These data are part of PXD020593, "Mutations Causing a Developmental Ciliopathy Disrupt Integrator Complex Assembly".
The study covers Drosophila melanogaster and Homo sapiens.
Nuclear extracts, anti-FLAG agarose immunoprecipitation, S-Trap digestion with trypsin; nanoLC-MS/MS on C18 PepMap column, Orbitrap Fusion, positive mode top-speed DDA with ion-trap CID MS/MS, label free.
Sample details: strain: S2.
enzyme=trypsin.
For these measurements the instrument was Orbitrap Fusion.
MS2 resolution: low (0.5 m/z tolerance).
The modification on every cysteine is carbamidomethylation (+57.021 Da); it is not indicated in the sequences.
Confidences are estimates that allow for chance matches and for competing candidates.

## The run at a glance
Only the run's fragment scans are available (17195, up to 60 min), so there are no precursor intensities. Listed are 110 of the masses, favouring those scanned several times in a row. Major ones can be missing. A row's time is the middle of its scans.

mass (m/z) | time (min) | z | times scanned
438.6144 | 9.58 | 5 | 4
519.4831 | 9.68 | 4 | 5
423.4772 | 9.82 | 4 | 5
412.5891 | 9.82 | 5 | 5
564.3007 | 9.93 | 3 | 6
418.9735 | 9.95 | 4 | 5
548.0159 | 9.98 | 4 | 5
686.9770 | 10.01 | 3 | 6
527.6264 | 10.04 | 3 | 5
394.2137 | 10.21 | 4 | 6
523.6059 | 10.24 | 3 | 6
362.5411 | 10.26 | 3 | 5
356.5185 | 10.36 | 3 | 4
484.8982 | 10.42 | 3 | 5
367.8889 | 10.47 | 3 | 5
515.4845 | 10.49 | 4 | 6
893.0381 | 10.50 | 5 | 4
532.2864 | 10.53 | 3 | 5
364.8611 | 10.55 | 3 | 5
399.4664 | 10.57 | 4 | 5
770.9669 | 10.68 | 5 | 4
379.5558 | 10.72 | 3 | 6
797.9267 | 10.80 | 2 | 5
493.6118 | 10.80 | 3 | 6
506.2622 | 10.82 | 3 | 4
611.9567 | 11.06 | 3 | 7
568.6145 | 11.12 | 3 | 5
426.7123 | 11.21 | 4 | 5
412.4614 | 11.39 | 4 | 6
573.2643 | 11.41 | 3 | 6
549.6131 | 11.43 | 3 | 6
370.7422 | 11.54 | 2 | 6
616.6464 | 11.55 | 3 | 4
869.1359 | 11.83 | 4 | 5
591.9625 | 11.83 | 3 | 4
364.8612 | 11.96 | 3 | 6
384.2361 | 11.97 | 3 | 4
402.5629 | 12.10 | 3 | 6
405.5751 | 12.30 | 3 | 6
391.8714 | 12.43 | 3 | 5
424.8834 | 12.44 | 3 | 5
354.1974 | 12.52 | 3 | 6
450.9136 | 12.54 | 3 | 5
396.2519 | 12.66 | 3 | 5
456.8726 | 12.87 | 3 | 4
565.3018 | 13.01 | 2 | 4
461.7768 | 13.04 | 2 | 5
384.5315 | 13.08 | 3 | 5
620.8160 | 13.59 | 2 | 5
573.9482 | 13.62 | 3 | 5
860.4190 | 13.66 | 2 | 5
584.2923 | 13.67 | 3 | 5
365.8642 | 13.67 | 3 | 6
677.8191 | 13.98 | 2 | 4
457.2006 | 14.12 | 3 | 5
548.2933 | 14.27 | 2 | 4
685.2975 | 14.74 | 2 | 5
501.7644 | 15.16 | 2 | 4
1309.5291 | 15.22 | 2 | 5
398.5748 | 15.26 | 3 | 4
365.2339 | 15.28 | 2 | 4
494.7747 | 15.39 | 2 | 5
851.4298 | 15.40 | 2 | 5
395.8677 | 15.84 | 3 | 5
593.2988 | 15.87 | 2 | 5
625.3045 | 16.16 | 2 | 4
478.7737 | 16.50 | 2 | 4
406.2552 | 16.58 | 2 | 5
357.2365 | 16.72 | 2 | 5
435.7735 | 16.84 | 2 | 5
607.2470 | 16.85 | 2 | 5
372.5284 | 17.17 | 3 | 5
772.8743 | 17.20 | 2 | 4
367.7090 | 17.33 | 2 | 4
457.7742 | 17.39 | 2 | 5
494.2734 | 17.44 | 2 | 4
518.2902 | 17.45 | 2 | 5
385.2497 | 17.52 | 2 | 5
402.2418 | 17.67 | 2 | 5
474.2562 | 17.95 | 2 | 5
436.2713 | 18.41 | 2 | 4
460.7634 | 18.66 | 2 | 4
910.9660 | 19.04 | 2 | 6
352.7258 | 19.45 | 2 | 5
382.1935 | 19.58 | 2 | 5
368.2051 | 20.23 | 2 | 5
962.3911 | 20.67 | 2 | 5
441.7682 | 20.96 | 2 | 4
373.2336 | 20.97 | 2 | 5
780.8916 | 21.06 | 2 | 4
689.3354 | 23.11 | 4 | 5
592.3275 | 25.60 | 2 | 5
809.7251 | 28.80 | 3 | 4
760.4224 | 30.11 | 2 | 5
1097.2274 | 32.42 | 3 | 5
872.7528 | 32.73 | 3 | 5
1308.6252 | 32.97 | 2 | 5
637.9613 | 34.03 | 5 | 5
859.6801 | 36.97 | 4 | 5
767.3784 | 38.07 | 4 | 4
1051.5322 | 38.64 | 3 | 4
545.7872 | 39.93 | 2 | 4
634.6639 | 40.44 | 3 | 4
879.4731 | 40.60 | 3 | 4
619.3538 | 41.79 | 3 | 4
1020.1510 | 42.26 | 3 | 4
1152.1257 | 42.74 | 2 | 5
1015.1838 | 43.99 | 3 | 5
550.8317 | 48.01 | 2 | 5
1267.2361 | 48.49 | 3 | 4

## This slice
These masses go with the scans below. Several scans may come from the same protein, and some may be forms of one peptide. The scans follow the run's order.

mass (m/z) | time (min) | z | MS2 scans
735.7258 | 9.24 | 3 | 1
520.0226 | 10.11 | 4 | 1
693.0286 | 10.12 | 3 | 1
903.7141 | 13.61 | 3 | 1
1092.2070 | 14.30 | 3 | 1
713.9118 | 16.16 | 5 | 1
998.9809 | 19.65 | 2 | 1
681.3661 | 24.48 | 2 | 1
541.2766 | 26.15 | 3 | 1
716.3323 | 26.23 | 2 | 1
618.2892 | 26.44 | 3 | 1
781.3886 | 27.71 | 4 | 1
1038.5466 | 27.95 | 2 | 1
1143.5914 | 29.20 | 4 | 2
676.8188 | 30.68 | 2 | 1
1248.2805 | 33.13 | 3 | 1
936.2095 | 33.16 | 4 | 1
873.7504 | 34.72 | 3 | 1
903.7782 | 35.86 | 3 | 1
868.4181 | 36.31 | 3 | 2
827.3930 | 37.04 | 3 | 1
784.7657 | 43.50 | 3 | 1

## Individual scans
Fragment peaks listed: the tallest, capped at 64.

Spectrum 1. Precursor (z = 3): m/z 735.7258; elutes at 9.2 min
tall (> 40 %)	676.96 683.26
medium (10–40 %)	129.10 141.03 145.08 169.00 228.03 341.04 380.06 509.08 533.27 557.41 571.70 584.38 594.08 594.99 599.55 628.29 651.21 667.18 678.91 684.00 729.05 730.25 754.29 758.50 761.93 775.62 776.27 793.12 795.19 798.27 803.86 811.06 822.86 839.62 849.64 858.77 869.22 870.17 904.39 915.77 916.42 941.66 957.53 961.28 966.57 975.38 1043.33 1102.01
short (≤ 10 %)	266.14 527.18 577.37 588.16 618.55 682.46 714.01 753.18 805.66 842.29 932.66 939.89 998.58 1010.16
Possible identities:
  SAPATVKPPANQSSATTSPHKK	0.90
Protein: Centrosome-associated zinc finger protein Cp190 (Cp190, Q24478)
Ions assigned:
- 228.03: a3
- 509.08: y4 or b6-H2O
- 527.18: b6
- 676.96: y20-H2O+++
- 678.91: y13++
- 683.26: y20+++
- 776.27: y15++
- 798.27: y7
- 869.22: y8
- 939.89: y18++
- 975.38: y19++
- 1043.33: y10

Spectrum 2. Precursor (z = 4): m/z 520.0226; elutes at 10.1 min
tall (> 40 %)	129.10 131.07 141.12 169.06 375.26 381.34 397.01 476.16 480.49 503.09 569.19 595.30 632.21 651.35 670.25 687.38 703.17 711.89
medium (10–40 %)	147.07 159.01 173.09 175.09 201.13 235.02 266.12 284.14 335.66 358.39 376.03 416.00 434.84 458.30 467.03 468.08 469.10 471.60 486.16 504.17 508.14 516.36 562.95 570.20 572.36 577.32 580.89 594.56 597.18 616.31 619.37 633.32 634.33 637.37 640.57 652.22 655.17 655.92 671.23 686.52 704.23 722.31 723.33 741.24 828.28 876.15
Compared with scan 1, the neutral mass is about 128.09 Da lighter. Moved by the same mass, divided by the ion's charge: scan 1's y7 to 670.25 (y6 here), y8 to 741.24 (y7 here), y15++ to 711.89 (y14++ here), y18++ to 876.15 (y17++ here), y20+++ to 640.57 (y19+++ here).
Possible identities:
  SAPATVKPPANQSSATTSPHK	0.99
Protein: Centrosome-associated zinc finger protein Cp190 (Cp190, Q24478)
Ions assigned:
- 131.07: a2
- 147.07: y1
- 159.01: b2
- 266.12: y2-H2O
- 284.14: y2
- 335.66: y6++
- 381.34: y3
- 458.30: y9++
- 468.08: y4
- 569.19: y5
- 616.31: b13-H2O++
- 637.37: b7-H2O
- 640.57: y19+++
- 655.17: b7
- 670.25: y6
- 711.89: y14++
- 741.24: y7
- 828.28: y8
- 876.15: y17++

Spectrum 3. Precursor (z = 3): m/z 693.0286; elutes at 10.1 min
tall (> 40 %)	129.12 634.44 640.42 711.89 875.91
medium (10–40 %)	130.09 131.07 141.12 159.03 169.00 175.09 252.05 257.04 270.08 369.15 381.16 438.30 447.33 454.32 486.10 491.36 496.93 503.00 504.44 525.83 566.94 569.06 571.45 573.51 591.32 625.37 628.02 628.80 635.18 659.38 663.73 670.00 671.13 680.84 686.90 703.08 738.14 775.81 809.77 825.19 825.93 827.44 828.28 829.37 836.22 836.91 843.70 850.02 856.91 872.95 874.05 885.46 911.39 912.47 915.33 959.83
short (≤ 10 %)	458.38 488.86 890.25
Same neutral mass as scan 2, in a different charge state and at about the same time. Recurring here: that scan's b2, y3, y5, y8, y14++, y17++ and y19+++.
Possible identities:
  SAPATVKPPANQSSATTSPHK	0.99
Protein: Centrosome-associated zinc finger protein Cp190 (Cp190, Q24478)
Ions assigned:
- 129.12: y1-H2O
- 131.07: a2
- 159.03: b2
- 381.16: y3
- 569.06: y5
- 625.37: b13++
- 640.42: y19+++
- 711.89: y14++
- 775.81: y15++
- 828.28: y8
- 875.91: y17++
- 911.39: y18++
- 915.33: y9
- 959.83: y19++

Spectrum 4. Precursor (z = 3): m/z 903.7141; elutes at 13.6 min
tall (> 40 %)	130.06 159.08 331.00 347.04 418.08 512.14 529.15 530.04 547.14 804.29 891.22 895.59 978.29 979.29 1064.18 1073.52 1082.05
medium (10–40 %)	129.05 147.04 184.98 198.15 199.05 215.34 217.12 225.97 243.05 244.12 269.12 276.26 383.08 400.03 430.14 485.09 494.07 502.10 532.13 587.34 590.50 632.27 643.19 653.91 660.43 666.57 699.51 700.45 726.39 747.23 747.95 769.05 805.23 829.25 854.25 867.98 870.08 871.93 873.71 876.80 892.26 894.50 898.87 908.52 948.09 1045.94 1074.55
Possible identities:
  TDNSEPQN(deam)GNTGWSNQSSGSQNAAEK	0.65
  TDNSEPQNGN(deam)TGWSNQSSGSQNAAEK	0.10
  TDNSEPQNGNTGWSN(deam)QSSGSQNAAEK	0.05
Protein: TAR DNA-binding protein 43 (TBPH, Q8SXP8)
Ions assigned (first sequence):
- 129.05: y1-H2O
- 147.04: y1
- 159.08: immonium W
- 331.00: b3
- 347.04: y3
- 400.03: b4-H2O or y4-H2O
- 418.08: y4 or b4
- 532.13: y5
- 547.14: b5
- 643.19: y6-NH3
- 747.23: y7
- 804.29: y8
- 805.23: y8 isotope
- 891.22: y9
- 978.29: y10
- 979.29: y10 isotope
- 1082.05: y21++

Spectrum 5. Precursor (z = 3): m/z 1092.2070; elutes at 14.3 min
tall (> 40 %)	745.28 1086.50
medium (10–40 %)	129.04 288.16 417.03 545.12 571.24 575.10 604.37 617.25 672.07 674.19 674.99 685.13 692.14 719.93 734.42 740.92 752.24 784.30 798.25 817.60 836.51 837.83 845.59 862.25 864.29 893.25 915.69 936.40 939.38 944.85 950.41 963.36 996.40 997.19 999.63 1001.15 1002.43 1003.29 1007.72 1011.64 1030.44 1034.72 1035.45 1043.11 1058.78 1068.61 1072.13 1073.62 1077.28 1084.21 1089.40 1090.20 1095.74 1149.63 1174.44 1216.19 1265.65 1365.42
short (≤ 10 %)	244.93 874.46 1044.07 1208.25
Possible identities:
  TADEKEAVEDKPNQTQDVTTAEKPTLESAK via the M+1 peak	0.90
Protein: Centrosome-associated zinc finger protein Cp190 (Cp190, Q24478)
Ions assigned:
- 129.04: y1-H2O
- 417.03: b4
- 545.12: b5
- 674.19: b6
- 745.28: y7 or b7
- 950.41: b17++
- 996.40: y27+++
- 1002.43: y9
- 1003.29: y9 isotope
- 1034.72: y28+++
- 1073.62: y10
- 1174.44: y11
- 1365.42: y25++

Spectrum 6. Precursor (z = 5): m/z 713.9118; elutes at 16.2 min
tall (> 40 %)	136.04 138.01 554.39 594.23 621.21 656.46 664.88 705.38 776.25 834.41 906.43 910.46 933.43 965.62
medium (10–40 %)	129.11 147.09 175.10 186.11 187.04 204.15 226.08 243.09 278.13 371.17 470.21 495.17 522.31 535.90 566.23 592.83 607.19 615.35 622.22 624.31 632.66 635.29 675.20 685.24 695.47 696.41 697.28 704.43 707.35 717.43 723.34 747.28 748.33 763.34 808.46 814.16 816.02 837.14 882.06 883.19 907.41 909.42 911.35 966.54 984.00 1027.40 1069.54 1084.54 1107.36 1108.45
Possible identities:
  NQQVQSYNYNSANSFGMHSYHPQGNHMNPGR via the M+1 peak	0.95
Protein: TAR DNA-binding protein 43 (TBPH, Q8SXP8)
Ions assigned:
- 136.04: immonium Y
- 175.10: y1
- 226.08: b2-NH3
- 243.09: b2
- 371.17: b3
- 470.21: b4
- 656.46: y17+++
- 685.24: b6
- 704.43: y12++
- 747.28: y20+++
- 776.25: y21+++
- 814.16: y22+++ or b21-H2O+++
- 882.06: y15++
- 906.43: y24+++
- 910.46: y16++
- 984.00: y17++
- 1084.54: y19++
- 1107.36: y10

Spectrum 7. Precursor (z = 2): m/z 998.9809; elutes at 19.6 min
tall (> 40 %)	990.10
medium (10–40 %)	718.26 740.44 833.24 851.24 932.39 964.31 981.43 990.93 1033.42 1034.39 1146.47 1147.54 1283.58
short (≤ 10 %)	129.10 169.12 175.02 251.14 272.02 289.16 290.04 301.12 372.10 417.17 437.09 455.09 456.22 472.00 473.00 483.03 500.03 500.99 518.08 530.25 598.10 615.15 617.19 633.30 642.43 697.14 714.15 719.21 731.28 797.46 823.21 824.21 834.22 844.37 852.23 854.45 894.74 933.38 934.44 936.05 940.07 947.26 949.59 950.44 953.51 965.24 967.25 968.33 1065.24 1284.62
Possible identities:
  ECNNPVHLTVDTSLQGGR	0.99
Protein: Eukaryotic translation initiation factor 3 subunit F-1 (eIF3f1, Q9VN50)
Ions assigned:
- 175.02: y1
- 289.16: y3
- 417.17: y4
- 500.03: b4-H2O
- 518.08: b4
- 530.25: y5
- 598.10: b5-NH3
- 615.15: b5
- 617.19: y6
- 642.43: y12++
- 697.14: b6-NH3
- 714.15: b6
- 718.26: y7
- 719.21: y7 isotope
- 740.44: y14++
- 797.46: y15++
- 823.21: a7
- 833.24: b7-H2O or y8
- 851.24: b7
- 852.23: b7 isotope
- 854.45: y16++
- 932.39: y9
- 933.38: y9 isotope
- 934.44: y17++
- 947.26: b8-NH3
- 964.31: b8
- 965.24: b8 isotope
- 990.10: precursor-H2O++
- 1033.42: y10
- 1034.39: y10 isotope
- 1065.24: b9
- 1146.47: y11
- 1147.54: y11 isotope
- 1283.58: y12
- 1284.62: y12 isotope

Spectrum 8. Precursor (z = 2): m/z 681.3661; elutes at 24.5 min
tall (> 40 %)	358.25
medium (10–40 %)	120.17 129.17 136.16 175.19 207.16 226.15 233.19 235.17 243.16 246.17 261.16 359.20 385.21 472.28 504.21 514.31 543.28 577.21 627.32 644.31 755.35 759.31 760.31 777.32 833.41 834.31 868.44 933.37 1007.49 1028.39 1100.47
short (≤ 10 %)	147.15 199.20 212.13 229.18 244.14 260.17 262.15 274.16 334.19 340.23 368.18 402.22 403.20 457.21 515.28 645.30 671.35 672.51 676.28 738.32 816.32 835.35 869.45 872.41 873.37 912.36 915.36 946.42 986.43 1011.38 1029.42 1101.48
Possible identities:
  AYVCIQLGVPGGK	0.99
Protein: Eukaryotic translation initiation factor 3 subunit F-1 (eIF3f1, Q9VN50)
Ions assigned:
- 129.17: y1-H2O
- 136.16: immonium Y
- 147.15: y1
- 207.16: a2
- 235.17: b2
- 243.16: y3-H2O
- 261.16: y3
- 334.19: b3
- 340.23: y4-H2O
- 358.25: y4
- 359.20: y4 isotope
- 457.21: y5
- 514.31: y6
- 515.28: y6 isotope
- 627.32: y7
- 672.51: precursor-H2O++
- 738.32: y8-NH3
- 755.35: y8
- 868.44: y9
- 869.45: y9 isotope
- 986.43: b9-H2O
- 1028.39: y10
- 1029.42: y10 isotope

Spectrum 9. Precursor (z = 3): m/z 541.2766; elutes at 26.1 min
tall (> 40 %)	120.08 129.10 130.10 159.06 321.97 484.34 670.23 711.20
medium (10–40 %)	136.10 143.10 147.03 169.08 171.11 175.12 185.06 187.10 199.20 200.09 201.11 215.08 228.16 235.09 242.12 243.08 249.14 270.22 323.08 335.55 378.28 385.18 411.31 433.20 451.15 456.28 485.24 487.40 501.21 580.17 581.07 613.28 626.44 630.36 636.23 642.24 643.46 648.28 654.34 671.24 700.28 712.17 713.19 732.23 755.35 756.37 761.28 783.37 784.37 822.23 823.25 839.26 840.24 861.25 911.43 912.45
Possible identities:
  LRDVWLQMEEFR	0.99
Protein: GH05836p (Dmel\CG10139, Q7K5M2)
Ions assigned:
- 120.08: immonium F
- 159.06: immonium W
- 175.12: y1
- 242.12: a2
- 270.22: b2
- 321.97: y2
- 335.55: b5++
- 385.18: b3
- 451.15: y3
- 456.28: b7++
- 484.34: b4
- 485.24: b4 isotope
- 580.17: y4
- 670.23: b5
- 671.24: b5 isotope
- 711.20: y5
- 712.17: y5 isotope
- 783.37: b6
- 784.37: b6 isotope
- 839.26: y6
- 840.24: y6 isotope
- 911.43: b7

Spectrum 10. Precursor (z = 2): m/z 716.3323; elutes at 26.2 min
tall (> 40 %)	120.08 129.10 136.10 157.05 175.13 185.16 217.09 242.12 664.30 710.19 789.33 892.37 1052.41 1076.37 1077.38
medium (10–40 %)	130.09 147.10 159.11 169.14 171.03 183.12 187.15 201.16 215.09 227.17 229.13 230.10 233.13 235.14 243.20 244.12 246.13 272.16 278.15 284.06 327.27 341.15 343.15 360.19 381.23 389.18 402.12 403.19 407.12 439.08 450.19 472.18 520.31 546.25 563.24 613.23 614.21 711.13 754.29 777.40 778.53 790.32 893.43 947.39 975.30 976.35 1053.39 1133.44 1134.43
Possible identities:
  TDYCDLTLQFR	0.99
Protein: Centrosome-associated zinc finger protein Cp190 (Cp190, Q24478)
Ions assigned:
- 120.08: immonium F
- 136.10: immonium Y
- 157.05: y1-H2O
- 175.13: y1
- 217.09: b2
- 389.18: y6++
- 450.19: y3
- 546.25: y4-NH3
- 563.24: y4
- 664.30: y5
- 777.40: y6
- 778.53: y6 isotope
- 892.37: y7
- 893.43: y7 isotope
- 1052.41: y8
- 1053.39: y8 isotope

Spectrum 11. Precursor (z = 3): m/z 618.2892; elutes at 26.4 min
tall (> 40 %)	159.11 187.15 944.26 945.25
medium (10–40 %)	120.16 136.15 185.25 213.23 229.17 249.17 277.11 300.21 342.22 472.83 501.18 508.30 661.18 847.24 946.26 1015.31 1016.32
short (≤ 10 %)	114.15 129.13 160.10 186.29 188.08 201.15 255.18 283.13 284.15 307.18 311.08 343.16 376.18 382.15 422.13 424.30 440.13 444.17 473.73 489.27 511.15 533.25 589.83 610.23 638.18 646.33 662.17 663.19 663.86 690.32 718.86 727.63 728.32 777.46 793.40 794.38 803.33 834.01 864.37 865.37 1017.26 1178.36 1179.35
Possible identities:
  SVLVEFYAPWCGHCK	0.99
Protein: Protein disulfide-isomerase (Pdi, P54399)
Ions assigned:
- 120.16: immonium F
- 129.13: y1-H2O
- 136.15: immonium Y
- 159.11: immonium W
- 187.15: b2
- 300.21: b3
- 307.18: y2
- 424.30: y6++
- 444.17: y3
- 472.83: y7++
- 501.18: y4
- 508.30: y8++
- 589.83: y9++
- 661.18: y5
- 662.17: y5 isotope
- 663.19: y10++
- 718.86: y11-H2O++
- 727.63: y11++
- 777.46: y12++
- 834.01: y13++
- 847.24: y6
- 944.26: y7
- 945.25: y7 isotope
- 1015.31: y8
- 1016.32: y8 isotope
- 1178.36: y9
- 1179.35: y9 isotope

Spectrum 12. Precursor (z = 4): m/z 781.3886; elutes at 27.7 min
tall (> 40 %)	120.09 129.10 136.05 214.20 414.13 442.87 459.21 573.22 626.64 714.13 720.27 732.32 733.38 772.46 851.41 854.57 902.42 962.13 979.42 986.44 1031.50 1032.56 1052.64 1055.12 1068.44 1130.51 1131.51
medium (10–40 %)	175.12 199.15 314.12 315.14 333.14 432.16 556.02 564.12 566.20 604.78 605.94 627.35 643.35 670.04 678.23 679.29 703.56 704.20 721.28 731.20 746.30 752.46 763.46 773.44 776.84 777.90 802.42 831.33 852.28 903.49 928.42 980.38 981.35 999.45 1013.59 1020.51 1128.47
Possible identities:
  QLLDLIHSVPHM(ox)THEQFTQMFNANVR	0.85
  QLLDLIHSVPHMTHEQFTQM(ox)FNANVR	0.05
These differ only in where the modification sits.
Protein: Eukaryotic translation initiation factor 3 subunit F-1 (eIF3f1, Q9VN50)
Ions assigned (first sequence):
- 120.09: immonium F
- 175.12: y1
- 214.20: a2
- 459.21: y4
- 573.22: y5
- 627.35: b11++
- 720.27: y6
- 721.28: y6 isotope
- 776.84: precursor-H2O++++
- 851.41: y7
- 852.28: y7 isotope
- 979.42: y8
- 980.38: y8 isotope
- 1052.64: y17++
- 1128.47: b19-NH3++

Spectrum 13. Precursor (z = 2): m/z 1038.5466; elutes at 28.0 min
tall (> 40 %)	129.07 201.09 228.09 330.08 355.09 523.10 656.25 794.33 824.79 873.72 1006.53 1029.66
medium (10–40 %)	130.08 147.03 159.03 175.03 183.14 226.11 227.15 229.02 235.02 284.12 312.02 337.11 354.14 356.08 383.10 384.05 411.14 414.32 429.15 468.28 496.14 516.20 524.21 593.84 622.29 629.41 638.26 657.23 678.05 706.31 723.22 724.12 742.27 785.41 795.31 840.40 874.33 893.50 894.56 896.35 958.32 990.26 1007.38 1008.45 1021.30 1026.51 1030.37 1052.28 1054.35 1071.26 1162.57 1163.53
Possible identities:
  EAEVKVEEGVLVATVDNFK	0.99
Protein: Protein disulfide-isomerase (Pdi, P54399)
Ions assigned:
- 129.07: y1-H2O
- 147.03: y1
- 201.09: b2
- 312.02: b3-H2O
- 330.08: b3
- 411.14: b4-H2O
- 429.15: b4
- 523.10: y4
- 622.29: y5
- 638.26: b6-H2O
- 656.25: b6
- 657.23: b6 isotope
- 706.31: y6-NH3
- 723.22: y6
- 785.41: b7
- 794.33: y7
- 795.31: y7 isotope
- 893.50: y8
- 896.35: b8-H2O
- 1006.53: y9
- 1007.38: y9 isotope
- 1029.66: precursor-H2O++
- 1162.57: y11

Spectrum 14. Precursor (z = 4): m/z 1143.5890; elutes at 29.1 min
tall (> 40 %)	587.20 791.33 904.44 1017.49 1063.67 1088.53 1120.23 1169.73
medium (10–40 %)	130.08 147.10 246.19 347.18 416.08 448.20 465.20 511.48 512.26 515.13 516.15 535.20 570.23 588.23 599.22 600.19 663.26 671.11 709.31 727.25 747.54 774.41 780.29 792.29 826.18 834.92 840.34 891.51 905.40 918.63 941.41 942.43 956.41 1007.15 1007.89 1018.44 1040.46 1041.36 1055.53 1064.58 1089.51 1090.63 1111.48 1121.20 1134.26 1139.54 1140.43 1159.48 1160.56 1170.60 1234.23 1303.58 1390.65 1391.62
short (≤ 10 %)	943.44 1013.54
Possible identities: none found

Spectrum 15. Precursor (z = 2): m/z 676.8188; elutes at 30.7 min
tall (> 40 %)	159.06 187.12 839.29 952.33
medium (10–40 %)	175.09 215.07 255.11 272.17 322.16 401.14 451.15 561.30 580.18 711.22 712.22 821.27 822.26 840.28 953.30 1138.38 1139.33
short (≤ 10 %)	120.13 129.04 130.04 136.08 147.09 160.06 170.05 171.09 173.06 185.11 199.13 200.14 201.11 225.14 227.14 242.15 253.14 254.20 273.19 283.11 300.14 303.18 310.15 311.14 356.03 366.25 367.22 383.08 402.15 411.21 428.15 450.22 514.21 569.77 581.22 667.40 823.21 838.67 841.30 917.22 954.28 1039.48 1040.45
Against scan 9, this peptide measures about 269.18 Da lighter. Recurring here: that scan's y1, y2, y3, y4, y5 and y6. Moved by the same mass: scan 9's b4 to 215.07 (b2 here), b5 to 401.14 (b3 here), b6 to 514.21 (b4 here).
Possible identities:
  DVWLQMEEFR	0.99
Protein: GH05836p (Dmel\CG10139, Q7K5M2)
Ions assigned:
- 120.13: immonium F
- 159.06: immonium W
- 175.09: y1
- 187.12: a2
- 215.07: b2
- 322.16: y2
- 383.08: b3-H2O
- 401.14: b3
- 402.15: b3 isotope
- 411.21: y6-H2O++
- 451.15: y3
- 514.21: b4
- 569.77: y8++
- 580.18: y4
- 581.22: y4 isotope
- 711.22: y5
- 712.22: y5 isotope
- 821.27: y6-H2O
- 822.26: y6-NH3
- 823.21: y6-NH3 isotope
- 839.29: y6
- 840.28: y6 isotope
- 952.33: y7
- 953.30: y7 isotope
- 1138.38: y8
- 1139.33: y8 isotope

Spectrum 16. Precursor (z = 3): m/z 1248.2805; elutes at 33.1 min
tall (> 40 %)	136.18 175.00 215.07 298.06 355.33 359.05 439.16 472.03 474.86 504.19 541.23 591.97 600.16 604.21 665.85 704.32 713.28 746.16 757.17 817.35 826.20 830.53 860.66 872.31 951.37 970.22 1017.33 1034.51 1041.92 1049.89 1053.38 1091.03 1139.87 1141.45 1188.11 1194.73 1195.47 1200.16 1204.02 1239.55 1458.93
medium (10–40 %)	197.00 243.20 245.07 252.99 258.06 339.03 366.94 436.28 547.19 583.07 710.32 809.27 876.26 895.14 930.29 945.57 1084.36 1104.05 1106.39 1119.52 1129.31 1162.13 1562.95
Possible identities:
  ELLDELIAEAEKPDQEKDIVQSEENATTEALDR via the M+1 peak	0.65
Protein: Centrosome-associated zinc finger protein Cp190 (Cp190, Q24478), if the peptide is right
Ions assigned:
- 175.00: y1
- 215.07: a2
- 243.20: b2
- 600.16: b5
- 704.32: y6
- 713.28: b6
- 876.26: y8
- 1034.51: b18++
- 1119.52: y10
- 1139.87: b20++
- 1194.73: y21++
- 1204.02: b21++
- 1458.93: y26++

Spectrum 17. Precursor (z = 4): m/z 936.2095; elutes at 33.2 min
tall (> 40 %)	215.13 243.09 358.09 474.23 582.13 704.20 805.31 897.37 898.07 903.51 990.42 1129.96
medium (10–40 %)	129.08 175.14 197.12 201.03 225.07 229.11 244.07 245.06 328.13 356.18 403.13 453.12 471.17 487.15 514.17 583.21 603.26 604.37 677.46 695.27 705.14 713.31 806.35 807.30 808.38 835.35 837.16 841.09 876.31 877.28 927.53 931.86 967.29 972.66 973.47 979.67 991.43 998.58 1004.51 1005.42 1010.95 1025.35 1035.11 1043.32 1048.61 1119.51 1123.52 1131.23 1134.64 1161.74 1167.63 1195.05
Possible identities:
  ELLDELIAEAEKPDQEKDIVQSEENATTEALDR	0.99
Protein: Centrosome-associated zinc finger protein Cp190 (Cp190, Q24478)
Ions assigned:
- 175.14: y1
- 215.13: a2
- 225.07: b2-H2O
- 243.09: b2
- 328.13: a3
- 356.18: b3
- 403.13: y3
- 471.17: b4
- 474.23: y4
- 603.26: y5
- 695.27: b6-H2O
- 704.20: y6
- 705.14: y6 isotope
- 713.31: b6
- 805.31: y7
- 806.35: y7 isotope
- 808.38: b7-H2O
- 876.31: y8
- 897.37: b8
- 903.51: b16-H2O++
- 931.86: precursor-H2O++++
- 990.42: y9
- 991.43: y9 isotope
- 1119.51: y10
- 1131.23: b20-H2O++
- 1195.05: b21-H2O++ or y21++

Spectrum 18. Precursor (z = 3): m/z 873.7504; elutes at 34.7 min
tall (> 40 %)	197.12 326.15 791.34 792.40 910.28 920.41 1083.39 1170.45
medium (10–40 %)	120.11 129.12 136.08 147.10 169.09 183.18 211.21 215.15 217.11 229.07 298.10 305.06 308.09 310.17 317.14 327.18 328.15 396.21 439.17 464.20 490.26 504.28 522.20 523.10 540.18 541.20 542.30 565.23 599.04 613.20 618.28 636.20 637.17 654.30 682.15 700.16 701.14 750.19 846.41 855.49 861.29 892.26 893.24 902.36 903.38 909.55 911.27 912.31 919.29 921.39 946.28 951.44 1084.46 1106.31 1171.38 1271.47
Possible identities:
  SGCM(ox)FTPIPVELTSYEPETFGLK	0.99
Protein: Eukaryotic translation initiation factor 3 subunit F-1 (eIF3f1, Q9VN50)
Ions assigned:
- 120.11: immonium F
- 129.12: y1-H2O
- 136.08: immonium Y
- 147.10: y1
- 305.06: b3
- 317.14: y3
- 396.21: y7++
- 464.20: y4
- 565.23: y5
- 599.04: b5
- 618.28: b11++
- 636.20: y11++
- 682.15: b6-H2O
- 700.16: b6
- 791.34: y7
- 792.40: y7 isotope
- 846.41: y15-H2O++
- 855.49: y15++
- 892.26: b8-H2O
- 902.36: y8-H2O
- 910.28: b8
- 911.27: b8 isotope
- 920.41: y8
- 921.39: y8 isotope
- 951.44: y17-H2O++
- 1083.39: y9
- 1106.31: b10
- 1170.45: y10
- 1171.38: y10 isotope
- 1271.47: y11

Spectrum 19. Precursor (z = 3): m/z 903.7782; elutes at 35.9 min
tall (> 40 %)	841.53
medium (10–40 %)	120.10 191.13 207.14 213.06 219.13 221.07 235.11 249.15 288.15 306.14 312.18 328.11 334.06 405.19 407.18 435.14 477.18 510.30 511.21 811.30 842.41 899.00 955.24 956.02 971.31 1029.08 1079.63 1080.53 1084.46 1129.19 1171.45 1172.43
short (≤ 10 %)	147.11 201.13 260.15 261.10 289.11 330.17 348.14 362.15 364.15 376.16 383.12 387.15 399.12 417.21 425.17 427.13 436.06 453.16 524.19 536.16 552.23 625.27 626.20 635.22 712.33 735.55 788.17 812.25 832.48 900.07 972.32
Possible identities:
  AFSFVTFLDPDVAQSLCGEDHIIK	0.99
Protein: TAR DNA-binding protein 43 (TBPH, Q8SXP8)
Ions assigned:
- 120.10: immonium F
- 147.11: y1
- 191.13: a2
- 201.13: b2-H2O
- 219.13: b2
- 260.15: y2
- 306.14: b3
- 435.14: b4-H2O
- 436.06: b4-H2O isotope
- 453.16: b4
- 510.30: y4
- 524.19: a5
- 552.23: b5
- 625.27: y5
- 635.22: b6-H2O
- 735.55: y13++
- 811.30: y7
- 812.25: y7 isotope
- 832.48: y15-H2O++
- 841.53: y15++
- 899.00: y16++
- 955.24: y17++
- 971.31: y8
- 972.32: y8 isotope
- 1029.08: y18++
- 1079.63: y19++
- 1084.46: y9
- 1129.19: y20++
- 1171.45: y10
- 1172.43: y10 isotope

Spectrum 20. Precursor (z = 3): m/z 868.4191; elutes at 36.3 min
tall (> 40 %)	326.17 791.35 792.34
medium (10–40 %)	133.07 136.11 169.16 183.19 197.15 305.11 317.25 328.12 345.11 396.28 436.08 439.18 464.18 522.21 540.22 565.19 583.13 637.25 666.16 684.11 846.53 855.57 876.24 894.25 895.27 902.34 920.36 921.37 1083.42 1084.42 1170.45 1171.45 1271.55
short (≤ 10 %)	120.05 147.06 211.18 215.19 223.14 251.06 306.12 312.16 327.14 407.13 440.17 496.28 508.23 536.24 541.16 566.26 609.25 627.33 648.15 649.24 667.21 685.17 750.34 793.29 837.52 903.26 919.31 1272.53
Compared with scan 18, the neutral mass is about 15.99 Da lighter. The peaks in common include scan 18's y5, y7, y7++, y8, y9, y10, y11 and y15++. Shifted by that mass: scan 18's b5 to 583.13, b6 to 684.11, b8 to 894.25.
Possible identities:
  SGCMFTPIPVELTSYEPETFGLK	0.99
Protein: Eukaryotic translation initiation factor 3 subunit F-1 (eIF3f1, Q9VN50)
Ions assigned:
- 120.05: immonium F
- 136.11: immonium Y
- 147.06: y1
- 305.11: b3
- 317.25: y3
- 396.28: y7++
- 436.08: b4
- 464.18: y4
- 496.28: b9++
- 565.19: y5
- 566.26: y5 isotope
- 583.13: b5
- 627.33: y11-H2O++
- 666.16: b6-H2O
- 667.21: b6-H2O isotope
- 684.11: b6
- 685.17: b6 isotope
- 791.35: y7
- 792.34: y7 isotope
- 846.53: y15-H2O++
- 855.57: y15++
- 876.24: b8-H2O
- 894.25: b8
- 895.27: b8 isotope
- 902.34: y8-H2O
- 903.26: y8-H2O isotope
- 920.36: y8
- 921.37: y8 isotope
- 1083.42: y9
- 1170.45: y10
- 1171.45: y10 isotope
- 1271.55: y11
- 1272.53: y11 isotope

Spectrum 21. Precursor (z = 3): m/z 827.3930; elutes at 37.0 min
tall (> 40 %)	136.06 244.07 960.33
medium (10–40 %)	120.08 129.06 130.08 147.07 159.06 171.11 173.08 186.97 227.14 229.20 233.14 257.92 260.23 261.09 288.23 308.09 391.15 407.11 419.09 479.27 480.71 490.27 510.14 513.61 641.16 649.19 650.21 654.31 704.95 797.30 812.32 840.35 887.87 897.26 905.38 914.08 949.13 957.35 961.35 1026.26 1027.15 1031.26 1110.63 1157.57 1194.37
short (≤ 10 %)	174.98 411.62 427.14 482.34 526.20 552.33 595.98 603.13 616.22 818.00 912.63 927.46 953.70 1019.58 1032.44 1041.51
Possible identities:
  LFPPSVESGWGEYAYFCVFPK	0.99
Protein: TAR DNA-binding protein 43 (TBPH, Q8SXP8)
Ions assigned:
- 120.08: immonium F
- 136.06: immonium Y
- 147.07: y1
- 159.06: immonium W
- 233.14: a2
- 244.07: y2
- 261.09: b2
- 391.15: y3
- 427.14: a4
- 480.71: y7++
- 490.27: y4
- 641.16: b6
- 650.21: y5
- 797.30: y6
- 812.32: y13++
- 960.33: y7
- 961.35: y7 isotope
- 1031.26: y8
- 1032.44: y8 isotope
- 1110.63: y19++
- 1157.57: b11
- 1194.37: y9

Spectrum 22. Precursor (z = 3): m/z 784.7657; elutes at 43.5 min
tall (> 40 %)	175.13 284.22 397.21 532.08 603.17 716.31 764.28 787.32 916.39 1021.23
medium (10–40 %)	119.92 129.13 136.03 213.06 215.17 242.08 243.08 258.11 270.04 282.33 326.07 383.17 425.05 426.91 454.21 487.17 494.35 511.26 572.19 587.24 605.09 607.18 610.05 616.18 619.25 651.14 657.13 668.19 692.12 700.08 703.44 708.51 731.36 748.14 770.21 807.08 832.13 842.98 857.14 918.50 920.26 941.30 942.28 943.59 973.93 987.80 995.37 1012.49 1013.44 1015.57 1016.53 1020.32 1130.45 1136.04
Possible identities: none found

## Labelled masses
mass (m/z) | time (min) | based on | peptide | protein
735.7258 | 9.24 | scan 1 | SAPATVKPPANQSSATTSPHKK | Cp190
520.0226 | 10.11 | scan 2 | SAPATVKPPANQSSATTSPHK | Cp190
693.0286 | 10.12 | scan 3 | SAPATVKPPANQSSATTSPHK | Cp190
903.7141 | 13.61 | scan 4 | TDNSEPQN(deam)GNTGWSNQSSGSQNAAEK (uncertain) | TBPH
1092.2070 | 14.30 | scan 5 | TADEKEAVEDKPNQTQDVTTAEKPTLESAK via the M+1 peak | Cp190
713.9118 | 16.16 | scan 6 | NQQVQSYNYNSANSFGMHSYHPQGNHMNPGR via the M+1 peak | TBPH
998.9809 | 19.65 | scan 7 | ECNNPVHLTVDTSLQGGR | eIF3f1
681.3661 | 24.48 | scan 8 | AYVCIQLGVPGGK | eIF3f1
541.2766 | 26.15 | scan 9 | LRDVWLQMEEFR | GH05836p (Q7K5M2)
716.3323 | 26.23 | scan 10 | TDYCDLTLQFR | Cp190
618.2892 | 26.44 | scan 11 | SVLVEFYAPWCGHCK | Pdi
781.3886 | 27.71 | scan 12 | QLLDLIHSVPHM(ox)THEQFTQMFNANVR (site uncertain) | eIF3f1
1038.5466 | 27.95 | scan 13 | EAEVKVEEGVLVATVDNFK | Pdi
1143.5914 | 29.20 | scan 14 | unassigned | -
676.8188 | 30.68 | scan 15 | DVWLQMEEFR | GH05836p (Q7K5M2)
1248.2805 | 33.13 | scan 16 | ELLDELIAEAEKPDQEKDIVQSEENATTEALDR via the M+1 peak (uncertain) | Cp190, if the peptide is right
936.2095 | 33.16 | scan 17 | ELLDELIAEAEKPDQEKDIVQSEENATTEALDR | Cp190
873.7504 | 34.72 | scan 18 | SGCM(ox)FTPIPVELTSYEPETFGLK | eIF3f1
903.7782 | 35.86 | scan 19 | AFSFVTFLDPDVAQSLCGEDHIIK | TBPH
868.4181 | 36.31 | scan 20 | SGCMFTPIPVELTSYEPETFGLK | eIF3f1
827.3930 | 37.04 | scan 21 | LFPPSVESGWGEYAYFCVFPK | TBPH
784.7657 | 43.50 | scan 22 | unassigned | -

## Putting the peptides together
- Scans 1, 2, 3, 5, 10 and 17: 5 peptides of Centrosome-associated zinc finger protein Cp190 (Cp190, Q24478). These scans cover residues 27-37, 375-396, 954-986 and 1024-1053 of its 1096 residues. Scan 16 may belong here too.
- Scans 4, 6, 19 and 21: 4 peptides of TAR DNA-binding protein 43 (TBPH, Q8SXP8). These scans cover residues 60-80, 229-252, 270-300 and 502-527 of its 531 residues.
- Scans 7, 8, 12, 18 and 20: 4 peptides of Eukaryotic translation initiation factor 3 subunit F-1 (eIF3f1, Q9VN50). These scans cover residues 109-126, 131-166 and 227-252 of its 280 residues.
- Scans 9 and 15: 2 peptides of GH05836p (Dmel\CG10139, Q7K5M2). These scans cover residues 8-19 of its 224 residues.
- Scans 11 and 13: 2 peptides of Protein disulfide-isomerase (Pdi, P54399). These scans cover residues 20-38 and 387-401 of its 496 residues.